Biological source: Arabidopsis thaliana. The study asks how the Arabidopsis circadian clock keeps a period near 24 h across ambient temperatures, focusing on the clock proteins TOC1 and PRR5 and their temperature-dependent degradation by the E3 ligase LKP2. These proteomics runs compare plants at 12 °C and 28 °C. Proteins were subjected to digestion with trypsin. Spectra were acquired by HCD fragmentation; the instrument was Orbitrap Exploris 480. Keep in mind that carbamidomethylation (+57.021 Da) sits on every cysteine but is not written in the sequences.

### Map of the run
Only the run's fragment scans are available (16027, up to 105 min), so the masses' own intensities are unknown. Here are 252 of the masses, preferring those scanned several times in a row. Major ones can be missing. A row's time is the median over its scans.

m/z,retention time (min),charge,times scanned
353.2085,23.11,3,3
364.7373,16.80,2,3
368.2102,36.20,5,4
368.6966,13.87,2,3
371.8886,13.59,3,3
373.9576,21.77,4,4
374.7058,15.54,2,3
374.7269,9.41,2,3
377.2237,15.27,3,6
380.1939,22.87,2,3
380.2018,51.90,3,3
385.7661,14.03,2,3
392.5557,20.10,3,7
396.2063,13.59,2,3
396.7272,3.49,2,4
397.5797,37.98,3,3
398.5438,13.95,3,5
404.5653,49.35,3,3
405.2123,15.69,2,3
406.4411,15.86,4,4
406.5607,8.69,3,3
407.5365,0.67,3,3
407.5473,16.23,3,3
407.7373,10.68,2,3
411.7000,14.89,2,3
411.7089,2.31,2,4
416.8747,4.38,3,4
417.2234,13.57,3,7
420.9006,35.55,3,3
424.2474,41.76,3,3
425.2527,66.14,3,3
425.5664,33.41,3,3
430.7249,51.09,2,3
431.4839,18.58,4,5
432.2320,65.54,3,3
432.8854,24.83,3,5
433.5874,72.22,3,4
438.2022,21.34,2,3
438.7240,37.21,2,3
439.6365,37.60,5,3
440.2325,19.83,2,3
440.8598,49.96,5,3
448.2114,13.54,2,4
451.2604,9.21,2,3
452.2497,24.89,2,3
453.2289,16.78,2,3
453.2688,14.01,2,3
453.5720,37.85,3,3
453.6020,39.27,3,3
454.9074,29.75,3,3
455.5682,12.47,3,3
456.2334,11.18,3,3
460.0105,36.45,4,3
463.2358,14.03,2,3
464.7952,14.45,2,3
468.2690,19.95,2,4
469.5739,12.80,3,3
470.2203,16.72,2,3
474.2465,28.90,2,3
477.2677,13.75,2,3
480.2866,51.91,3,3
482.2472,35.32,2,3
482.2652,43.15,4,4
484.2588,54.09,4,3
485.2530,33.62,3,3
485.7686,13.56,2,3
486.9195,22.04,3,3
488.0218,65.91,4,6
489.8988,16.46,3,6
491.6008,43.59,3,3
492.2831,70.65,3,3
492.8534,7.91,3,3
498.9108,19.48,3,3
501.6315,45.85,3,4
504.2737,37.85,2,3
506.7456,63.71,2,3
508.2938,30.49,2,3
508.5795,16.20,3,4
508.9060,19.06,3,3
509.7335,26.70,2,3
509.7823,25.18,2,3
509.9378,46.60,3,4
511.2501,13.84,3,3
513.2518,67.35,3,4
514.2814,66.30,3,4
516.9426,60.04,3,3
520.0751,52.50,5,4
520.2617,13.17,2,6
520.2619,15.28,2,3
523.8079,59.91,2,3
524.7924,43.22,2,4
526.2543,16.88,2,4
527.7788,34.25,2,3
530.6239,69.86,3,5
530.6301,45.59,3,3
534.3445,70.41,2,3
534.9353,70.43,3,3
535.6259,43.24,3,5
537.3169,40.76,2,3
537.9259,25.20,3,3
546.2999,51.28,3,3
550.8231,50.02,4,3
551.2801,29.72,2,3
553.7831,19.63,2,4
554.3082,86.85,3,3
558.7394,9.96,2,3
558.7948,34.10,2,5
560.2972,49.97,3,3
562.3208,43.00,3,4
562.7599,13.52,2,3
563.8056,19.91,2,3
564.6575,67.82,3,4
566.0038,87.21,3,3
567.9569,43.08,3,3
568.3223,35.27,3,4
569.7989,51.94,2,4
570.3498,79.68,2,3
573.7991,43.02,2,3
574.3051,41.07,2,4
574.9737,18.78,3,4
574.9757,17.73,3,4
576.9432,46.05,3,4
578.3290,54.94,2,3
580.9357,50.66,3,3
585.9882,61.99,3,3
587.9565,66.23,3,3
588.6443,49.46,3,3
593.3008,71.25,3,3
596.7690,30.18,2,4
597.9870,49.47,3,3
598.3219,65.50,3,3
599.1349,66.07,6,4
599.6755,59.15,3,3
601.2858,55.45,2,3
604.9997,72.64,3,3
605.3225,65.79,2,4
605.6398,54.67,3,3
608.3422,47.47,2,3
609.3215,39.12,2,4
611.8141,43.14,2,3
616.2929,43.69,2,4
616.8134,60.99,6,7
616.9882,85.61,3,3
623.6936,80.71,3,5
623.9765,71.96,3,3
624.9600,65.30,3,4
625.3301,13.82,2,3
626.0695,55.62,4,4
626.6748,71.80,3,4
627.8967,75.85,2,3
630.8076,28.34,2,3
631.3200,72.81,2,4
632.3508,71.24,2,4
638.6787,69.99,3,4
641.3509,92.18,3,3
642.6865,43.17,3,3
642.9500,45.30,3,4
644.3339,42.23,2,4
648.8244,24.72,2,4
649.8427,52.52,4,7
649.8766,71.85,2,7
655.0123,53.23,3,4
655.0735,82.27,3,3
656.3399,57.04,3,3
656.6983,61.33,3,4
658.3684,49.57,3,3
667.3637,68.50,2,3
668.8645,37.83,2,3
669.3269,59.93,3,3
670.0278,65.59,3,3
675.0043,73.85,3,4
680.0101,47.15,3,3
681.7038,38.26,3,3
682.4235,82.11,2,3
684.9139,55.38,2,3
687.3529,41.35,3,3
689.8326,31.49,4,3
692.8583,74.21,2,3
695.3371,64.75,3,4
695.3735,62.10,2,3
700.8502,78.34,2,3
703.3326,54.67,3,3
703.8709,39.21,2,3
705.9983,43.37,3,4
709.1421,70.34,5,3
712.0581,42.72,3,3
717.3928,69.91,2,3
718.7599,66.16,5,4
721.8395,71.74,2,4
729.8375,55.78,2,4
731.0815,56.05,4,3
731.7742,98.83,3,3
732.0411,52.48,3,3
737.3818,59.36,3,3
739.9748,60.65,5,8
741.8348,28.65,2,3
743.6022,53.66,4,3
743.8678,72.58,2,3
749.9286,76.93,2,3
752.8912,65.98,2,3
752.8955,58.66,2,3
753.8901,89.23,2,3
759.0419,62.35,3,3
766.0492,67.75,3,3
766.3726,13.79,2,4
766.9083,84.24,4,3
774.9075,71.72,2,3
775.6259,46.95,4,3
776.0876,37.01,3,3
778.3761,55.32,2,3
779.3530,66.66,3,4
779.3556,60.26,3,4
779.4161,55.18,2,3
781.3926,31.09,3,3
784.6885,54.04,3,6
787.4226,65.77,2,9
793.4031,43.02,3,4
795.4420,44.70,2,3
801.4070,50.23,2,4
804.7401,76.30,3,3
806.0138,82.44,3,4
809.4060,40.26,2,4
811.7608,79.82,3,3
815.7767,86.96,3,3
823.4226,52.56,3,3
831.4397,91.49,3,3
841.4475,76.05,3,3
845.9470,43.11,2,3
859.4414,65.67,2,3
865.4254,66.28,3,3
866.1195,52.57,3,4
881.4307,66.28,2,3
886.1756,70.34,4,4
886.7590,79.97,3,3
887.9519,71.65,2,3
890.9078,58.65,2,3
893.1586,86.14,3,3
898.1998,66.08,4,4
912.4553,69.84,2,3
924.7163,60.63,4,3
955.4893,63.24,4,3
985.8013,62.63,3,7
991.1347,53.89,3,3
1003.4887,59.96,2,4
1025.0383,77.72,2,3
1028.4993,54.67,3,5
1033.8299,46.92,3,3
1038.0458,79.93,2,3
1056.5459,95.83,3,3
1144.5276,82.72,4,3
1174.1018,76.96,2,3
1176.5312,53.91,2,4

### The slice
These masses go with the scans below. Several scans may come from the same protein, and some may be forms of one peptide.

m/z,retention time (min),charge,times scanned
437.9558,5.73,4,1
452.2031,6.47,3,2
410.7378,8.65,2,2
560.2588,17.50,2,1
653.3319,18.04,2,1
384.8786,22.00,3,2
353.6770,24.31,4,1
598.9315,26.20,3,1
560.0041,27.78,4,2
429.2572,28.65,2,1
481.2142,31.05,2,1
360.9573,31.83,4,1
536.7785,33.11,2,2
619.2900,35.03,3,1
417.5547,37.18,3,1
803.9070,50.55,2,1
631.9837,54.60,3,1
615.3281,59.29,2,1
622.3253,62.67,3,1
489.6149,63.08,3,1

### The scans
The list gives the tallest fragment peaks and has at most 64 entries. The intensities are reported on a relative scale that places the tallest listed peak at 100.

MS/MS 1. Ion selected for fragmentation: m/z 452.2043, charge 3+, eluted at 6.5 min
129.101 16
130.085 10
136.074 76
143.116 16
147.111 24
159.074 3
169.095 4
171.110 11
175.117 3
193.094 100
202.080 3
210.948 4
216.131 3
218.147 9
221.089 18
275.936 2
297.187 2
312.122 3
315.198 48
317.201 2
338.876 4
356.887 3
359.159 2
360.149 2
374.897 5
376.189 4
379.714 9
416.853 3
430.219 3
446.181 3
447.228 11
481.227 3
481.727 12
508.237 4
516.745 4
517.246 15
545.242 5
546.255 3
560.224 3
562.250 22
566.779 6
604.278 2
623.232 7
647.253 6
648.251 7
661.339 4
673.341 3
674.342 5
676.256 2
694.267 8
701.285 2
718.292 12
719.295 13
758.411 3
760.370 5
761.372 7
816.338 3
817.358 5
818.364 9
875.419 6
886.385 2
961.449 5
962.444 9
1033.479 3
Leading candidate: not identified

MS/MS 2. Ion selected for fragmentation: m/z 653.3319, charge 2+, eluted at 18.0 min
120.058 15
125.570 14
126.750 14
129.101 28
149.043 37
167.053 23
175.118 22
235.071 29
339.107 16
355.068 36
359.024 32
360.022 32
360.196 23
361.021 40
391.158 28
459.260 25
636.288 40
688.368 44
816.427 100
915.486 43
Leading candidate: VGSM(ox)VQQTVNAR
P(correct): 99%
From: Aldehyde dehydrogenase family 7 member B4 (ALDH7B4, Q9SYG7)
Peak annotations: 129.101 [a2], 175.118 [y1], 235.071 [int(SM(ox))], 360.196 [y3], 391.158 [b4], 459.260 [y4], 688.368 [y6], 816.427 [y7], 915.486 [y8]

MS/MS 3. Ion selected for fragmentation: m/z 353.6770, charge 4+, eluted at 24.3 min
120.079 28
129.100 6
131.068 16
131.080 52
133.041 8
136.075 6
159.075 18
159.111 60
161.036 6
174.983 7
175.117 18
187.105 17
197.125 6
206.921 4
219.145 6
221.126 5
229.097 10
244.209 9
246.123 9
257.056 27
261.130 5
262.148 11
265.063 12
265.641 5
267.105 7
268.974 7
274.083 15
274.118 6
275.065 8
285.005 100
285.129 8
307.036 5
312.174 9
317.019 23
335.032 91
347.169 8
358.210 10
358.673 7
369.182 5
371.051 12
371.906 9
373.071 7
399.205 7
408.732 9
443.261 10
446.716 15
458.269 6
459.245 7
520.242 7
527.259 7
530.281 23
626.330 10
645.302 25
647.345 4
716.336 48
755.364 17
Leading candidate: CIVFHEVQHSR
P(correct): 90%
From: Eukaryotic translation initiation factor 3 subunit C (TIF3C1, O49160)
Peak annotations: 120.079 [imm. F], 133.041 [a1], 175.117 [y1], 246.123 [a2], 262.148 [y2], 274.118 [b2], 347.169 [y8^3], 369.182 [y6-H2O^2], 399.205 [y3], 446.716 [y7^2], 527.259 [y4], 626.330 [y5], 755.364 [y6]

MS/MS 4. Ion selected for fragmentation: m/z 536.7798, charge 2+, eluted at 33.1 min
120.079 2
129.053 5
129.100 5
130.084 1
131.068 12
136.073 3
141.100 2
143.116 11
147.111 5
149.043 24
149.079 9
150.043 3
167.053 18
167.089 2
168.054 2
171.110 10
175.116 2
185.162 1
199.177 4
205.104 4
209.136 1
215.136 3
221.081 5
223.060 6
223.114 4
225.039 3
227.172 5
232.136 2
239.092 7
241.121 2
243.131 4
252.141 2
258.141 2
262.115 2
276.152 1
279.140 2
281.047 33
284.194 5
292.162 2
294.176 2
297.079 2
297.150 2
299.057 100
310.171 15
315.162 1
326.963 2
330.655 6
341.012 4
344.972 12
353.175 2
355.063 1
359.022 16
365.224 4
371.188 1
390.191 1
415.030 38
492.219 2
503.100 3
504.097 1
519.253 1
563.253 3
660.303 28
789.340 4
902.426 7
Leading candidate: AVLEPAMEGR
P(correct): 90%
From: DEAD-box ATP-dependent RNA helicase 53, mitochondrial (RH53, Q9LUW5) (or a close relative)
Peak annotations: 143.116 [a2], 171.110 [b2], 175.116 [y1], 232.136 [y2], 284.194 [b3], 330.655 [y6^2], 492.219 [y4], 563.253 [y5], 660.303 [y6], 789.340 [y7], 902.426 [y8]

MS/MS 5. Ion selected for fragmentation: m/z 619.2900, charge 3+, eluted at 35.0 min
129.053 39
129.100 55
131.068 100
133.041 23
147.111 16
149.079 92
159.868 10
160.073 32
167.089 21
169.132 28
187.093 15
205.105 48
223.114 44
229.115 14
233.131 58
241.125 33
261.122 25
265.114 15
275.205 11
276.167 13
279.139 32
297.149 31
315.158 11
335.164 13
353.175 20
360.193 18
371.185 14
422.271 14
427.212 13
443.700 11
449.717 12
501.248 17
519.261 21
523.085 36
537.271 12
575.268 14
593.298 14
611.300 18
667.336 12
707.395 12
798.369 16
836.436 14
Leading candidate: M(ox)LVEEQNCEEGVFKK
P(correct): 99%
From: Pentatricopeptide repeat-containing protein At4g16390, chloroplastic (P67, Q8GWE0)
Peak annotations: 129.100 [y1-H2O], 133.041 [imm. C(cam)], 147.111 [y1], 233.131 [a2], 261.122 [b2], 275.205 [y2], 360.193 [b3], 422.271 [y3], 707.395 [y6], 798.369 [y13^2], 836.436 [y7]

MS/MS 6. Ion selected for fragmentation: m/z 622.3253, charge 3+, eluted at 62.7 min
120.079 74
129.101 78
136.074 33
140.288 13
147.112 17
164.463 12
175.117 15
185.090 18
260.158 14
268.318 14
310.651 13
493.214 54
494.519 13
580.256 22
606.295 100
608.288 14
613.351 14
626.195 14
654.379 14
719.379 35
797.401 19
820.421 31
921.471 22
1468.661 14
Leading candidate: GIKPDNATFTTIISCAR
P(correct): 90%
From: Pentatricopeptide repeat-containing protein At4g16390, chloroplastic (P67, Q8GWE0)
Peak annotations: 120.079 [imm. F], 175.117 [y1], 493.214 [y4], 606.295 [y5], 719.379 [y6], 797.401 [b8], 820.421 [y7], 921.471 [y8]

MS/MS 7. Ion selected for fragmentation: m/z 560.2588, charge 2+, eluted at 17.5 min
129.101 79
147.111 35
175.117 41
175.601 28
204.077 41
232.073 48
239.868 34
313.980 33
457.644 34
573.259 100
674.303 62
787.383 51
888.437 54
Leading candidate: CATITPDEGR
P(correct): 99%
From: Cytosolic isocitrate dehydrogenase [NADP] (CICDH, Q9SRZ6) (or a close relative)
Peak annotations: 175.117 [y1], 204.077 [a2], 232.073 [b2], 573.259 [y5], 674.303 [y6], 787.383 [y7], 888.437 [y8]

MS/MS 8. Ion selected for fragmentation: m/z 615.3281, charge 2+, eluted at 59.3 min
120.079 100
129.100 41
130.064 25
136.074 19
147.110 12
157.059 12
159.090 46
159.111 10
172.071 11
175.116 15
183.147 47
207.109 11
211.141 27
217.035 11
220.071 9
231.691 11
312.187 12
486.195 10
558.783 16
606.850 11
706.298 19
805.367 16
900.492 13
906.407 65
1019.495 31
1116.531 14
Leading candidate: IPITVCWGQR
P(correct): 99%
From: AB hydrolase-1 domain-containing protein (AXX17_At4g14470, A0A178UU19)
Peak annotations: 159.090 [imm. W], 175.116 [y1], 183.147 [a2], 211.141 [b2], 312.187 [int(PIT)], 706.298 [y5], 805.367 [y6], 906.407 [y7], 1019.495 [y8]

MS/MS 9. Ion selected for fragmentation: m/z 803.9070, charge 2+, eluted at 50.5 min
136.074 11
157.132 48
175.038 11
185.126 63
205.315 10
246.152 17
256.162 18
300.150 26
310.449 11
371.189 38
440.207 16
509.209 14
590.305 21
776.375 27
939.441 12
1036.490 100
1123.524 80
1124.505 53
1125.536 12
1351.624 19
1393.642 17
Leading candidate: ALADISPYTTAQEAR
P(correct): 99%
From: hypothetical protein (AT9943_LOCUS8433, A0A7G2EF98)
Peak annotations: 136.074 [imm. Y], 157.132 [a2], 185.126 [b2], 246.152 [y2], 256.162 [b3], 300.150 [int(LAD)], 371.189 [b4], 776.375 [y7], 939.441 [y8], 1036.490 [y9], 1123.524 [y10], 1351.624 [y12]

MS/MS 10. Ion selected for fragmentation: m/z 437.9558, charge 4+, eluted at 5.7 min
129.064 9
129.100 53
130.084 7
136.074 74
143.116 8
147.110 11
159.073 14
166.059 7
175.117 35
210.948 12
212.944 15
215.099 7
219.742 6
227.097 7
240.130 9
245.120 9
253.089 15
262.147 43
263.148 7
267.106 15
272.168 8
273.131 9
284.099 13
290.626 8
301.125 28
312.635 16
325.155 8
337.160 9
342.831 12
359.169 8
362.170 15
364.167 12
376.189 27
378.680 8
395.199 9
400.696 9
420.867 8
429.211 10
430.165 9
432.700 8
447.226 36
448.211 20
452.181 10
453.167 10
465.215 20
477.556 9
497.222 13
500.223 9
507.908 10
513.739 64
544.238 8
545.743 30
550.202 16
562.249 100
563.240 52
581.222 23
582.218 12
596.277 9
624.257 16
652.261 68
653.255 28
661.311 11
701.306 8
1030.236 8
Leading candidate: YHEKTPEQERM(ox)ER
P(correct): 99%
From: Eukaryotic translation initiation factor 3 subunit C (TIF3C1, O49160)
Peak annotations: 136.074 [imm. Y], 175.117 [y1], 273.131 [a2], 301.125 [b2], 364.167 [y8^3], 378.680 [b6^2], 395.199 [int(HEK)], 430.165 [b3], 432.700 [y6^2], 497.222 [y7^2], 545.743 [y8^2], 563.240 [b9-NH3^2], 596.277 [y9^2]

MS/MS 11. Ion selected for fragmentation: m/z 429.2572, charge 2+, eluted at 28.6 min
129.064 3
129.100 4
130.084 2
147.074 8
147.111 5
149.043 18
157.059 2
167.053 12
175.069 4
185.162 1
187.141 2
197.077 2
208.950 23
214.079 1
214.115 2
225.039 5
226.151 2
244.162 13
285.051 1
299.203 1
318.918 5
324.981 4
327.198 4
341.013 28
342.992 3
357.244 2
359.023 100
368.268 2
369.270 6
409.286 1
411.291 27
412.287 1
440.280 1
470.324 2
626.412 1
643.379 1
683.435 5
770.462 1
Leading candidate: SSGGVLLPK
P(correct): 90%
From: 10 kDa chaperonin 2, chloroplastic (CPN10-2, O80504) (or a close relative)
Peak annotations: 129.100 [y1-H2O], 130.084 [y1-NH3], 147.074 [a2], 147.111 [y1], 157.059 [b2-H2O], 175.069 [b2], 214.079 [b3-H2O], 226.151 [y2-H2O], 244.162 [y2], 357.244 [y3], 470.324 [y4], 626.412 [y6], 683.435 [y7], 770.462 [y8]

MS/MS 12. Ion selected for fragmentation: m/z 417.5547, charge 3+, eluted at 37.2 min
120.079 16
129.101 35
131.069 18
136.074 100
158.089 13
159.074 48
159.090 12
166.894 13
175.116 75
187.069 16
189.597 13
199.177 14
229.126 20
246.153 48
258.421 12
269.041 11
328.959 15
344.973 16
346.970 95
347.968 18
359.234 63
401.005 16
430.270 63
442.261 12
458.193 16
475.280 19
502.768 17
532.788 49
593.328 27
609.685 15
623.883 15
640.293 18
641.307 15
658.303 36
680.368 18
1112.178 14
Leading candidate: DADRLSYALAR
P(correct): 99%
From: DEAD-box ATP-dependent RNA helicase 53, mitochondrial (RH53, Q9LUW5)
Peak annotations: 136.074 [imm. Y], 158.089 [y1-NH3], 159.074 [a2], 175.116 [y1], 187.069 [b2], 229.126 [y2-NH3], 246.153 [y2], 359.234 [y3], 430.270 [y4], 458.193 [b4], 475.280 [y8^2], 532.788 [y9^2], 593.328 [y5], 640.293 [b6-H2O], 658.303 [b6], 680.368 [y6]

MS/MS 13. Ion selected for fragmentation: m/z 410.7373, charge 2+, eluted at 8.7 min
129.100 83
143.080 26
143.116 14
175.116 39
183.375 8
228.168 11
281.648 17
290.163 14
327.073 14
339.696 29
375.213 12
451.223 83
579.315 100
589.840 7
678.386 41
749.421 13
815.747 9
Leading candidate: AAVKFER
P(correct): 99%
From: 10 kDa chaperonin 2, chloroplastic (CPN10-2, O80504)
Peak annotations: 143.080 [b2], 175.116 [y1], 228.168 [int(VK)], 281.648 [y4-NH3^2], 290.163 [y4^2], 339.696 [y5^2], 375.213 [y6^2], 451.223 [y3], 579.315 [y4], 678.386 [y5], 749.421 [y6]

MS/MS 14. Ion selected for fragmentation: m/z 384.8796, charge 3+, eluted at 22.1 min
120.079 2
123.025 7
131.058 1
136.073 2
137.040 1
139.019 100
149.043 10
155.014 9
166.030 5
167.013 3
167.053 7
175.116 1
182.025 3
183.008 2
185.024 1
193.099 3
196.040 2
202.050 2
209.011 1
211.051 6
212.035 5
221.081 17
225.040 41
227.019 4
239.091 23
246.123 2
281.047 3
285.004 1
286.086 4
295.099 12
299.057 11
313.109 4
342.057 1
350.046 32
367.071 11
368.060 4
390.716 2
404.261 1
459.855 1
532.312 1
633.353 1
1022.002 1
Leading candidate: CIVFTQTKR
P(correct): 90%
From: DEAD-box ATP-dependent RNA helicase 53, mitochondrial (RH53, Q9LUW5) (or a close relative)
Peak annotations: 120.079 [imm. F], 175.116 [y1], 246.123 [a2], 390.716 [y6^2], 404.261 [y3], 532.312 [y4]

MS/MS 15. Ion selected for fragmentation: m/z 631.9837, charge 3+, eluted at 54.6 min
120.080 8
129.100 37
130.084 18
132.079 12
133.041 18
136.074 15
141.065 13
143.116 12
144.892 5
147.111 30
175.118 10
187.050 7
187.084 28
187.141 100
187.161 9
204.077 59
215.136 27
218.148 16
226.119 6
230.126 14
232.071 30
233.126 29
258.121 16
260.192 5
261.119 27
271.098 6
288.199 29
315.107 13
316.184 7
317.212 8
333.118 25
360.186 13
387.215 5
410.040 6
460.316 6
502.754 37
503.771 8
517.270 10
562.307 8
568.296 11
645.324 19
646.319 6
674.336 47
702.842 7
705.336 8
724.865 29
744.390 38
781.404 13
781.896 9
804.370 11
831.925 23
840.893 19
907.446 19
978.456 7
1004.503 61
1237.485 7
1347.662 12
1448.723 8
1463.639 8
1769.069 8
Relative to scan 7, the neutral mass is about 774.43 Da heavier. Shared peaks include that scan's b2. Shifted by that mass: that scan's y5 to 1347.662 (y12 here), y6 to 1448.723 (y13 here).
Leading candidate: CATITPDEGRVTEFGLK
P(correct): 90%
From: Cytosolic isocitrate dehydrogenase [NADP] (CICDH, Q9SRZ6)
Peak annotations: 120.080 [imm. F], 129.100 [y1-H2O], 130.084 [y1-NH3], 133.041 [a1], 147.111 [y1], 204.077 [a2], 232.071 [b2], 260.192 [y2], 315.107 [b3-H2O], 316.184 [int(TIT)], 317.212 [y3], 333.118 [b3], 503.771 [y9^2], 568.296 [y10^2], 674.336 [y12^2], 724.865 [y13^2], 781.404 [y14^2], 831.925 [y15^2], 1347.662 [y12], 1448.723 [y13]
Likely also present: AWPYVQNDLR [z=2] - 175.118 [y1], 258.121 [b2], 288.199 [y2], 517.270 [y4], 645.324 [y5], 744.390 [y6], 907.446 [y7], 1004.503 [y8]

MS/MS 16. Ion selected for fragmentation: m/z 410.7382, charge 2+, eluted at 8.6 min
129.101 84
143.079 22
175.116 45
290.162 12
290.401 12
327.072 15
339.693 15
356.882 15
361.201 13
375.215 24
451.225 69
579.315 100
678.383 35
The same precursor as scan 13 and at about the same time. Shared peaks include that scan's b2, y1, y3, y4, y4^2, y5, y5^2 and y6^2.
Leading candidate: AAVKFER
P(correct): 99%
From: 10 kDa chaperonin 2, chloroplastic (CPN10-2, O80504)
Peak annotations: 143.079 [b2], 175.116 [y1], 290.162 [y4^2], 339.693 [y5^2], 375.215 [y6^2], 451.225 [y3], 579.315 [y4], 678.383 [y5]

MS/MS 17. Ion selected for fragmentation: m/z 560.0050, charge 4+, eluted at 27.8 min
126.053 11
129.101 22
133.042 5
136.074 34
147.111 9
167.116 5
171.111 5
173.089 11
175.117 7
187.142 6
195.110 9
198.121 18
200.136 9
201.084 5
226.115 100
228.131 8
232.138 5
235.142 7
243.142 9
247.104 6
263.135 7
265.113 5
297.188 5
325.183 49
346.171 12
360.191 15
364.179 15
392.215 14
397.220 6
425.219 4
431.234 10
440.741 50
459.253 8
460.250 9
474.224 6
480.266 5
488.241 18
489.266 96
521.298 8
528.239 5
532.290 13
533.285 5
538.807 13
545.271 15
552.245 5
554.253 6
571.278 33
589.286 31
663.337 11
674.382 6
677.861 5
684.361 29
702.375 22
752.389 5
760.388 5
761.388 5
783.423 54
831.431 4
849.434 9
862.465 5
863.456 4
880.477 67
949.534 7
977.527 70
Leading candidate: AENKFLCPCHGSQYNAQGR
P(correct): 90%
From: Cytochrome b6-f complex iron-sulfur subunit, chloroplastic (petC, Q9ZR03)
Peak annotations: 133.042 [imm. C(cam)], 136.074 [imm. Y], 173.089 [a2], 175.117 [y1], 201.084 [b2], 232.138 [y2], 360.191 [y3], 431.234 [y4], 528.239 [y5-NH3], 545.271 [y5]

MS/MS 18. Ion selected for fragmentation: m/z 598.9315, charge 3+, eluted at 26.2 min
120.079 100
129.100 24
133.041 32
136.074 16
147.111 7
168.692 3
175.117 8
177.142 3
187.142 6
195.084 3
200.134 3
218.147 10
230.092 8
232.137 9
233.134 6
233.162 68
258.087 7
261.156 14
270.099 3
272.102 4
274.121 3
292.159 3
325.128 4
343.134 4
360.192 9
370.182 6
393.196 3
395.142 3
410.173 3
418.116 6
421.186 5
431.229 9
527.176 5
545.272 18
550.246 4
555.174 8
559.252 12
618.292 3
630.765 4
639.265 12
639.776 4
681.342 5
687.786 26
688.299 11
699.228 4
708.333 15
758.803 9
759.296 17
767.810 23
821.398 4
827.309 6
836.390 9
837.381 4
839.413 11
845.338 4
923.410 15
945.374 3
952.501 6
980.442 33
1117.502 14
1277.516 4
Against scan 17, this peptide measures about 442.22 Da lighter. The peaks in common include scan 17's y1, y2, y3, y4 and y5.
Leading candidate: FLCPCHGSQYNAQGR
P(correct): 99%
From: Cytochrome b6-f complex iron-sulfur subunit, chloroplastic (petC, Q9ZR03)
Peak annotations: 120.079 [imm. F], 133.041 [imm. C(cam)], 136.074 [imm. Y], 175.117 [y1], 195.084 [int(HG)], 230.092 [int(CP-CO)], 232.137 [y2], 233.162 [a2], 258.087 [int(CP)], 261.156 [b2], 360.192 [y3], 395.142 [int(PCH)], 410.173 [int(HGSQ)], 418.116 [int(CPC)], 421.186 [b3], 431.229 [y4], 545.272 [y5], 550.246 [y10-H2O^2], 555.174 [int(CPCH)], 559.252 [y10^2], 639.265 [y11^2], 687.786 [y12^2], 708.333 [y6], 758.803 [y13-H2O^2], 759.296 [y13-NH3^2], 767.810 [y13^2], 836.390 [y7], 980.442 [y9], 1117.502 [y10], 1277.516 [y11]

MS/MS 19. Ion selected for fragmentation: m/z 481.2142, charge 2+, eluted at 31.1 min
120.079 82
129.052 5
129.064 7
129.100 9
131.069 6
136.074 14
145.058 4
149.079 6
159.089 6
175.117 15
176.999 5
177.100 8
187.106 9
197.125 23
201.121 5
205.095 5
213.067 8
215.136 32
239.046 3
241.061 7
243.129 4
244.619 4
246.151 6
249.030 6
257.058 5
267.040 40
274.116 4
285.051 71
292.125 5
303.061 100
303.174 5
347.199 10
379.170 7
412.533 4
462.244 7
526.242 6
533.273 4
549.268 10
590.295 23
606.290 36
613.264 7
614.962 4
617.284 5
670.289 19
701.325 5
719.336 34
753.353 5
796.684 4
Leading candidate: SGFGSFGM(ox)R
P(correct): 99%
From: DEAD-box ATP-dependent RNA helicase 53, mitochondrial (RH53, Q9LUW5)
Peak annotations: 120.079 [imm. F], 145.058 [b2], 175.117 [y1], 274.116 [b3-H2O], 292.125 [b3], 379.170 [y3], 526.242 [y4], 549.268 [y5-CH4SO], 606.290 [y6-CH4SO], 613.264 [y5], 670.289 [y6], 753.353 [y7-CH4SO]
Likely also present: EIEGWTAR [z=2] - 243.129 [b2], 246.151 [y2], 347.199 [y3], 533.273 [y4], 590.295 [y5], 719.336 [y6]

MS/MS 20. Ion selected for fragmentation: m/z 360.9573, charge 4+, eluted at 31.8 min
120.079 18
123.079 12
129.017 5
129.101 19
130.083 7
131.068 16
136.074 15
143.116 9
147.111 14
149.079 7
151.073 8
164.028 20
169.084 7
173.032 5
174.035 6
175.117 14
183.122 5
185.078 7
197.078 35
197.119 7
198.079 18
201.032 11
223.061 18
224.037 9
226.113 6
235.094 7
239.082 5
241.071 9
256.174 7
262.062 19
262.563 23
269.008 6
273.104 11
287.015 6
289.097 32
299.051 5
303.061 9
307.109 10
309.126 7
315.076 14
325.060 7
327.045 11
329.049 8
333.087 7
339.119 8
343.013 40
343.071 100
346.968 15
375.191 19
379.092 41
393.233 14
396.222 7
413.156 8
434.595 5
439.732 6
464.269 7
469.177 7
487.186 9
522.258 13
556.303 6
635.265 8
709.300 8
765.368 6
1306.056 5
Leading candidate: RVHAVIDKFAER
P(correct): 90%
From: ATPase 11, plasma membrane-type (AHA11, Q9LV11) (or a close relative)
Peak annotations: 120.079 [b2-NH3^2], 175.117 [y1], 197.119 [b3^2], 256.174 [b2], 375.191 [y3], 393.233 [b3], 396.222 [b7^2], 439.732 [y7^2], 464.269 [b4], 522.258 [y4], 765.368 [y6]

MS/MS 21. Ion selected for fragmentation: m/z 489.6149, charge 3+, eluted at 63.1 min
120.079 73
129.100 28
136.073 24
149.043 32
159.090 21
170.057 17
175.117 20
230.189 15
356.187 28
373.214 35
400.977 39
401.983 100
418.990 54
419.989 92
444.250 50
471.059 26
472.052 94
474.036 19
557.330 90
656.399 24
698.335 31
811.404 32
Leading candidate: GRNPLCLVLAPTR
P(correct): 99%
From: DEAD-box ATP-dependent RNA helicase 53, mitochondrial (RH53, Q9LUW5)
Peak annotations: 175.117 [y1], 356.187 [y3-NH3], 373.214 [y3], 444.250 [y4], 557.330 [y5], 656.399 [y6], 698.335 [b6], 811.404 [b7]

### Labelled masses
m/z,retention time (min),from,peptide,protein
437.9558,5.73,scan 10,YHEKTPEQERM(ox)ER,TIF3C1
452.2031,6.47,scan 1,no label,-
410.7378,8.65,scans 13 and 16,AAVKFER,CPN10-2
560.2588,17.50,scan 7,CATITPDEGR,CICDH (or a close relative)
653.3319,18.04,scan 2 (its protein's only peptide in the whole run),VGSM(ox)VQQTVNAR,ALDH7B4 (rests on one peptide)
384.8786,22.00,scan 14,CIVFTQTKR,RH53 (or a close relative)
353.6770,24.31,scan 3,CIVFHEVQHSR,TIF3C1
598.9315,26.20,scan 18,FLCPCHGSQYNAQGR,petC
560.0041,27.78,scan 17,AENKFLCPCHGSQYNAQGR,petC
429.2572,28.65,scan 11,SSGGVLLPK,CPN10-2 (or a close relative)
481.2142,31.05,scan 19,SGFGSFGM(ox)R,RH53
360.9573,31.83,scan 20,RVHAVIDKFAER,AHA11 (or a close relative)
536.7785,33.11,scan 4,AVLEPAMEGR,RH53 (or a close relative)
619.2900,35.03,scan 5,M(ox)LVEEQNCEEGVFKK,P67
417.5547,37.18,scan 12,DADRLSYALAR,RH53
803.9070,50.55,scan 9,ALADISPYTTAQEAR,hypothetical protein (A0A7G2EF98)
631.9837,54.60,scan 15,CATITPDEGRVTEFGLK,CICDH
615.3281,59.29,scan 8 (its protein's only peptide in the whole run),IPITVCWGQR,AB hydrolase-1 domain-containing protein (A0A178UU19) (rests on one peptide)
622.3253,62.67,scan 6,GIKPDNATFTTIISCAR,P67
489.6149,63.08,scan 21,GRNPLCLVLAPTR,RH53

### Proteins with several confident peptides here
- Scans 3 and 10: 2 peptides of Eukaryotic translation initiation factor 3 subunit C (TIF3C1, O49160). These scans cover residues 586-598 and 768-778 of its 900 residues.
- Scans 4, 12, 14, 19 and 21: 5 peptides of DEAD-box ATP-dependent RNA helicase 53, mitochondrial (RH53, Q9LUW5). These scans cover residues 133-142, 176-188, 352-371 and 544-552 of its 616 residues. 2 of the peptides could also come from a close relative.
- Scans 5 and 6: 2 peptides of Pentatricopeptide repeat-containing protein At4g16390, chloroplastic (P67, Q8GWE0). These scans cover residues 205-221 and 529-543 of its 702 residues.
- Scans 7 and 15: 2 peptides of Cytosolic isocitrate dehydrogenase [NADP] (CICDH, Q9SRZ6). These scans cover residues 75-91 of its 410 residues. 1 of the peptides could also come from a close relative.
- Scans 11, 13 and 16: 2 peptides of 10 kDa chaperonin 2, chloroplastic (CPN10-2, O80504). These scans cover residues 70-85 of its 139 residues. 1 of the peptides could also come from a close relative.
- Scans 17 and 18: 2 peptides of Cytochrome b6-f complex iron-sulfur subunit, chloroplastic (petC, Q9ZR03). These scans cover residues 169-187 of its 229 residues.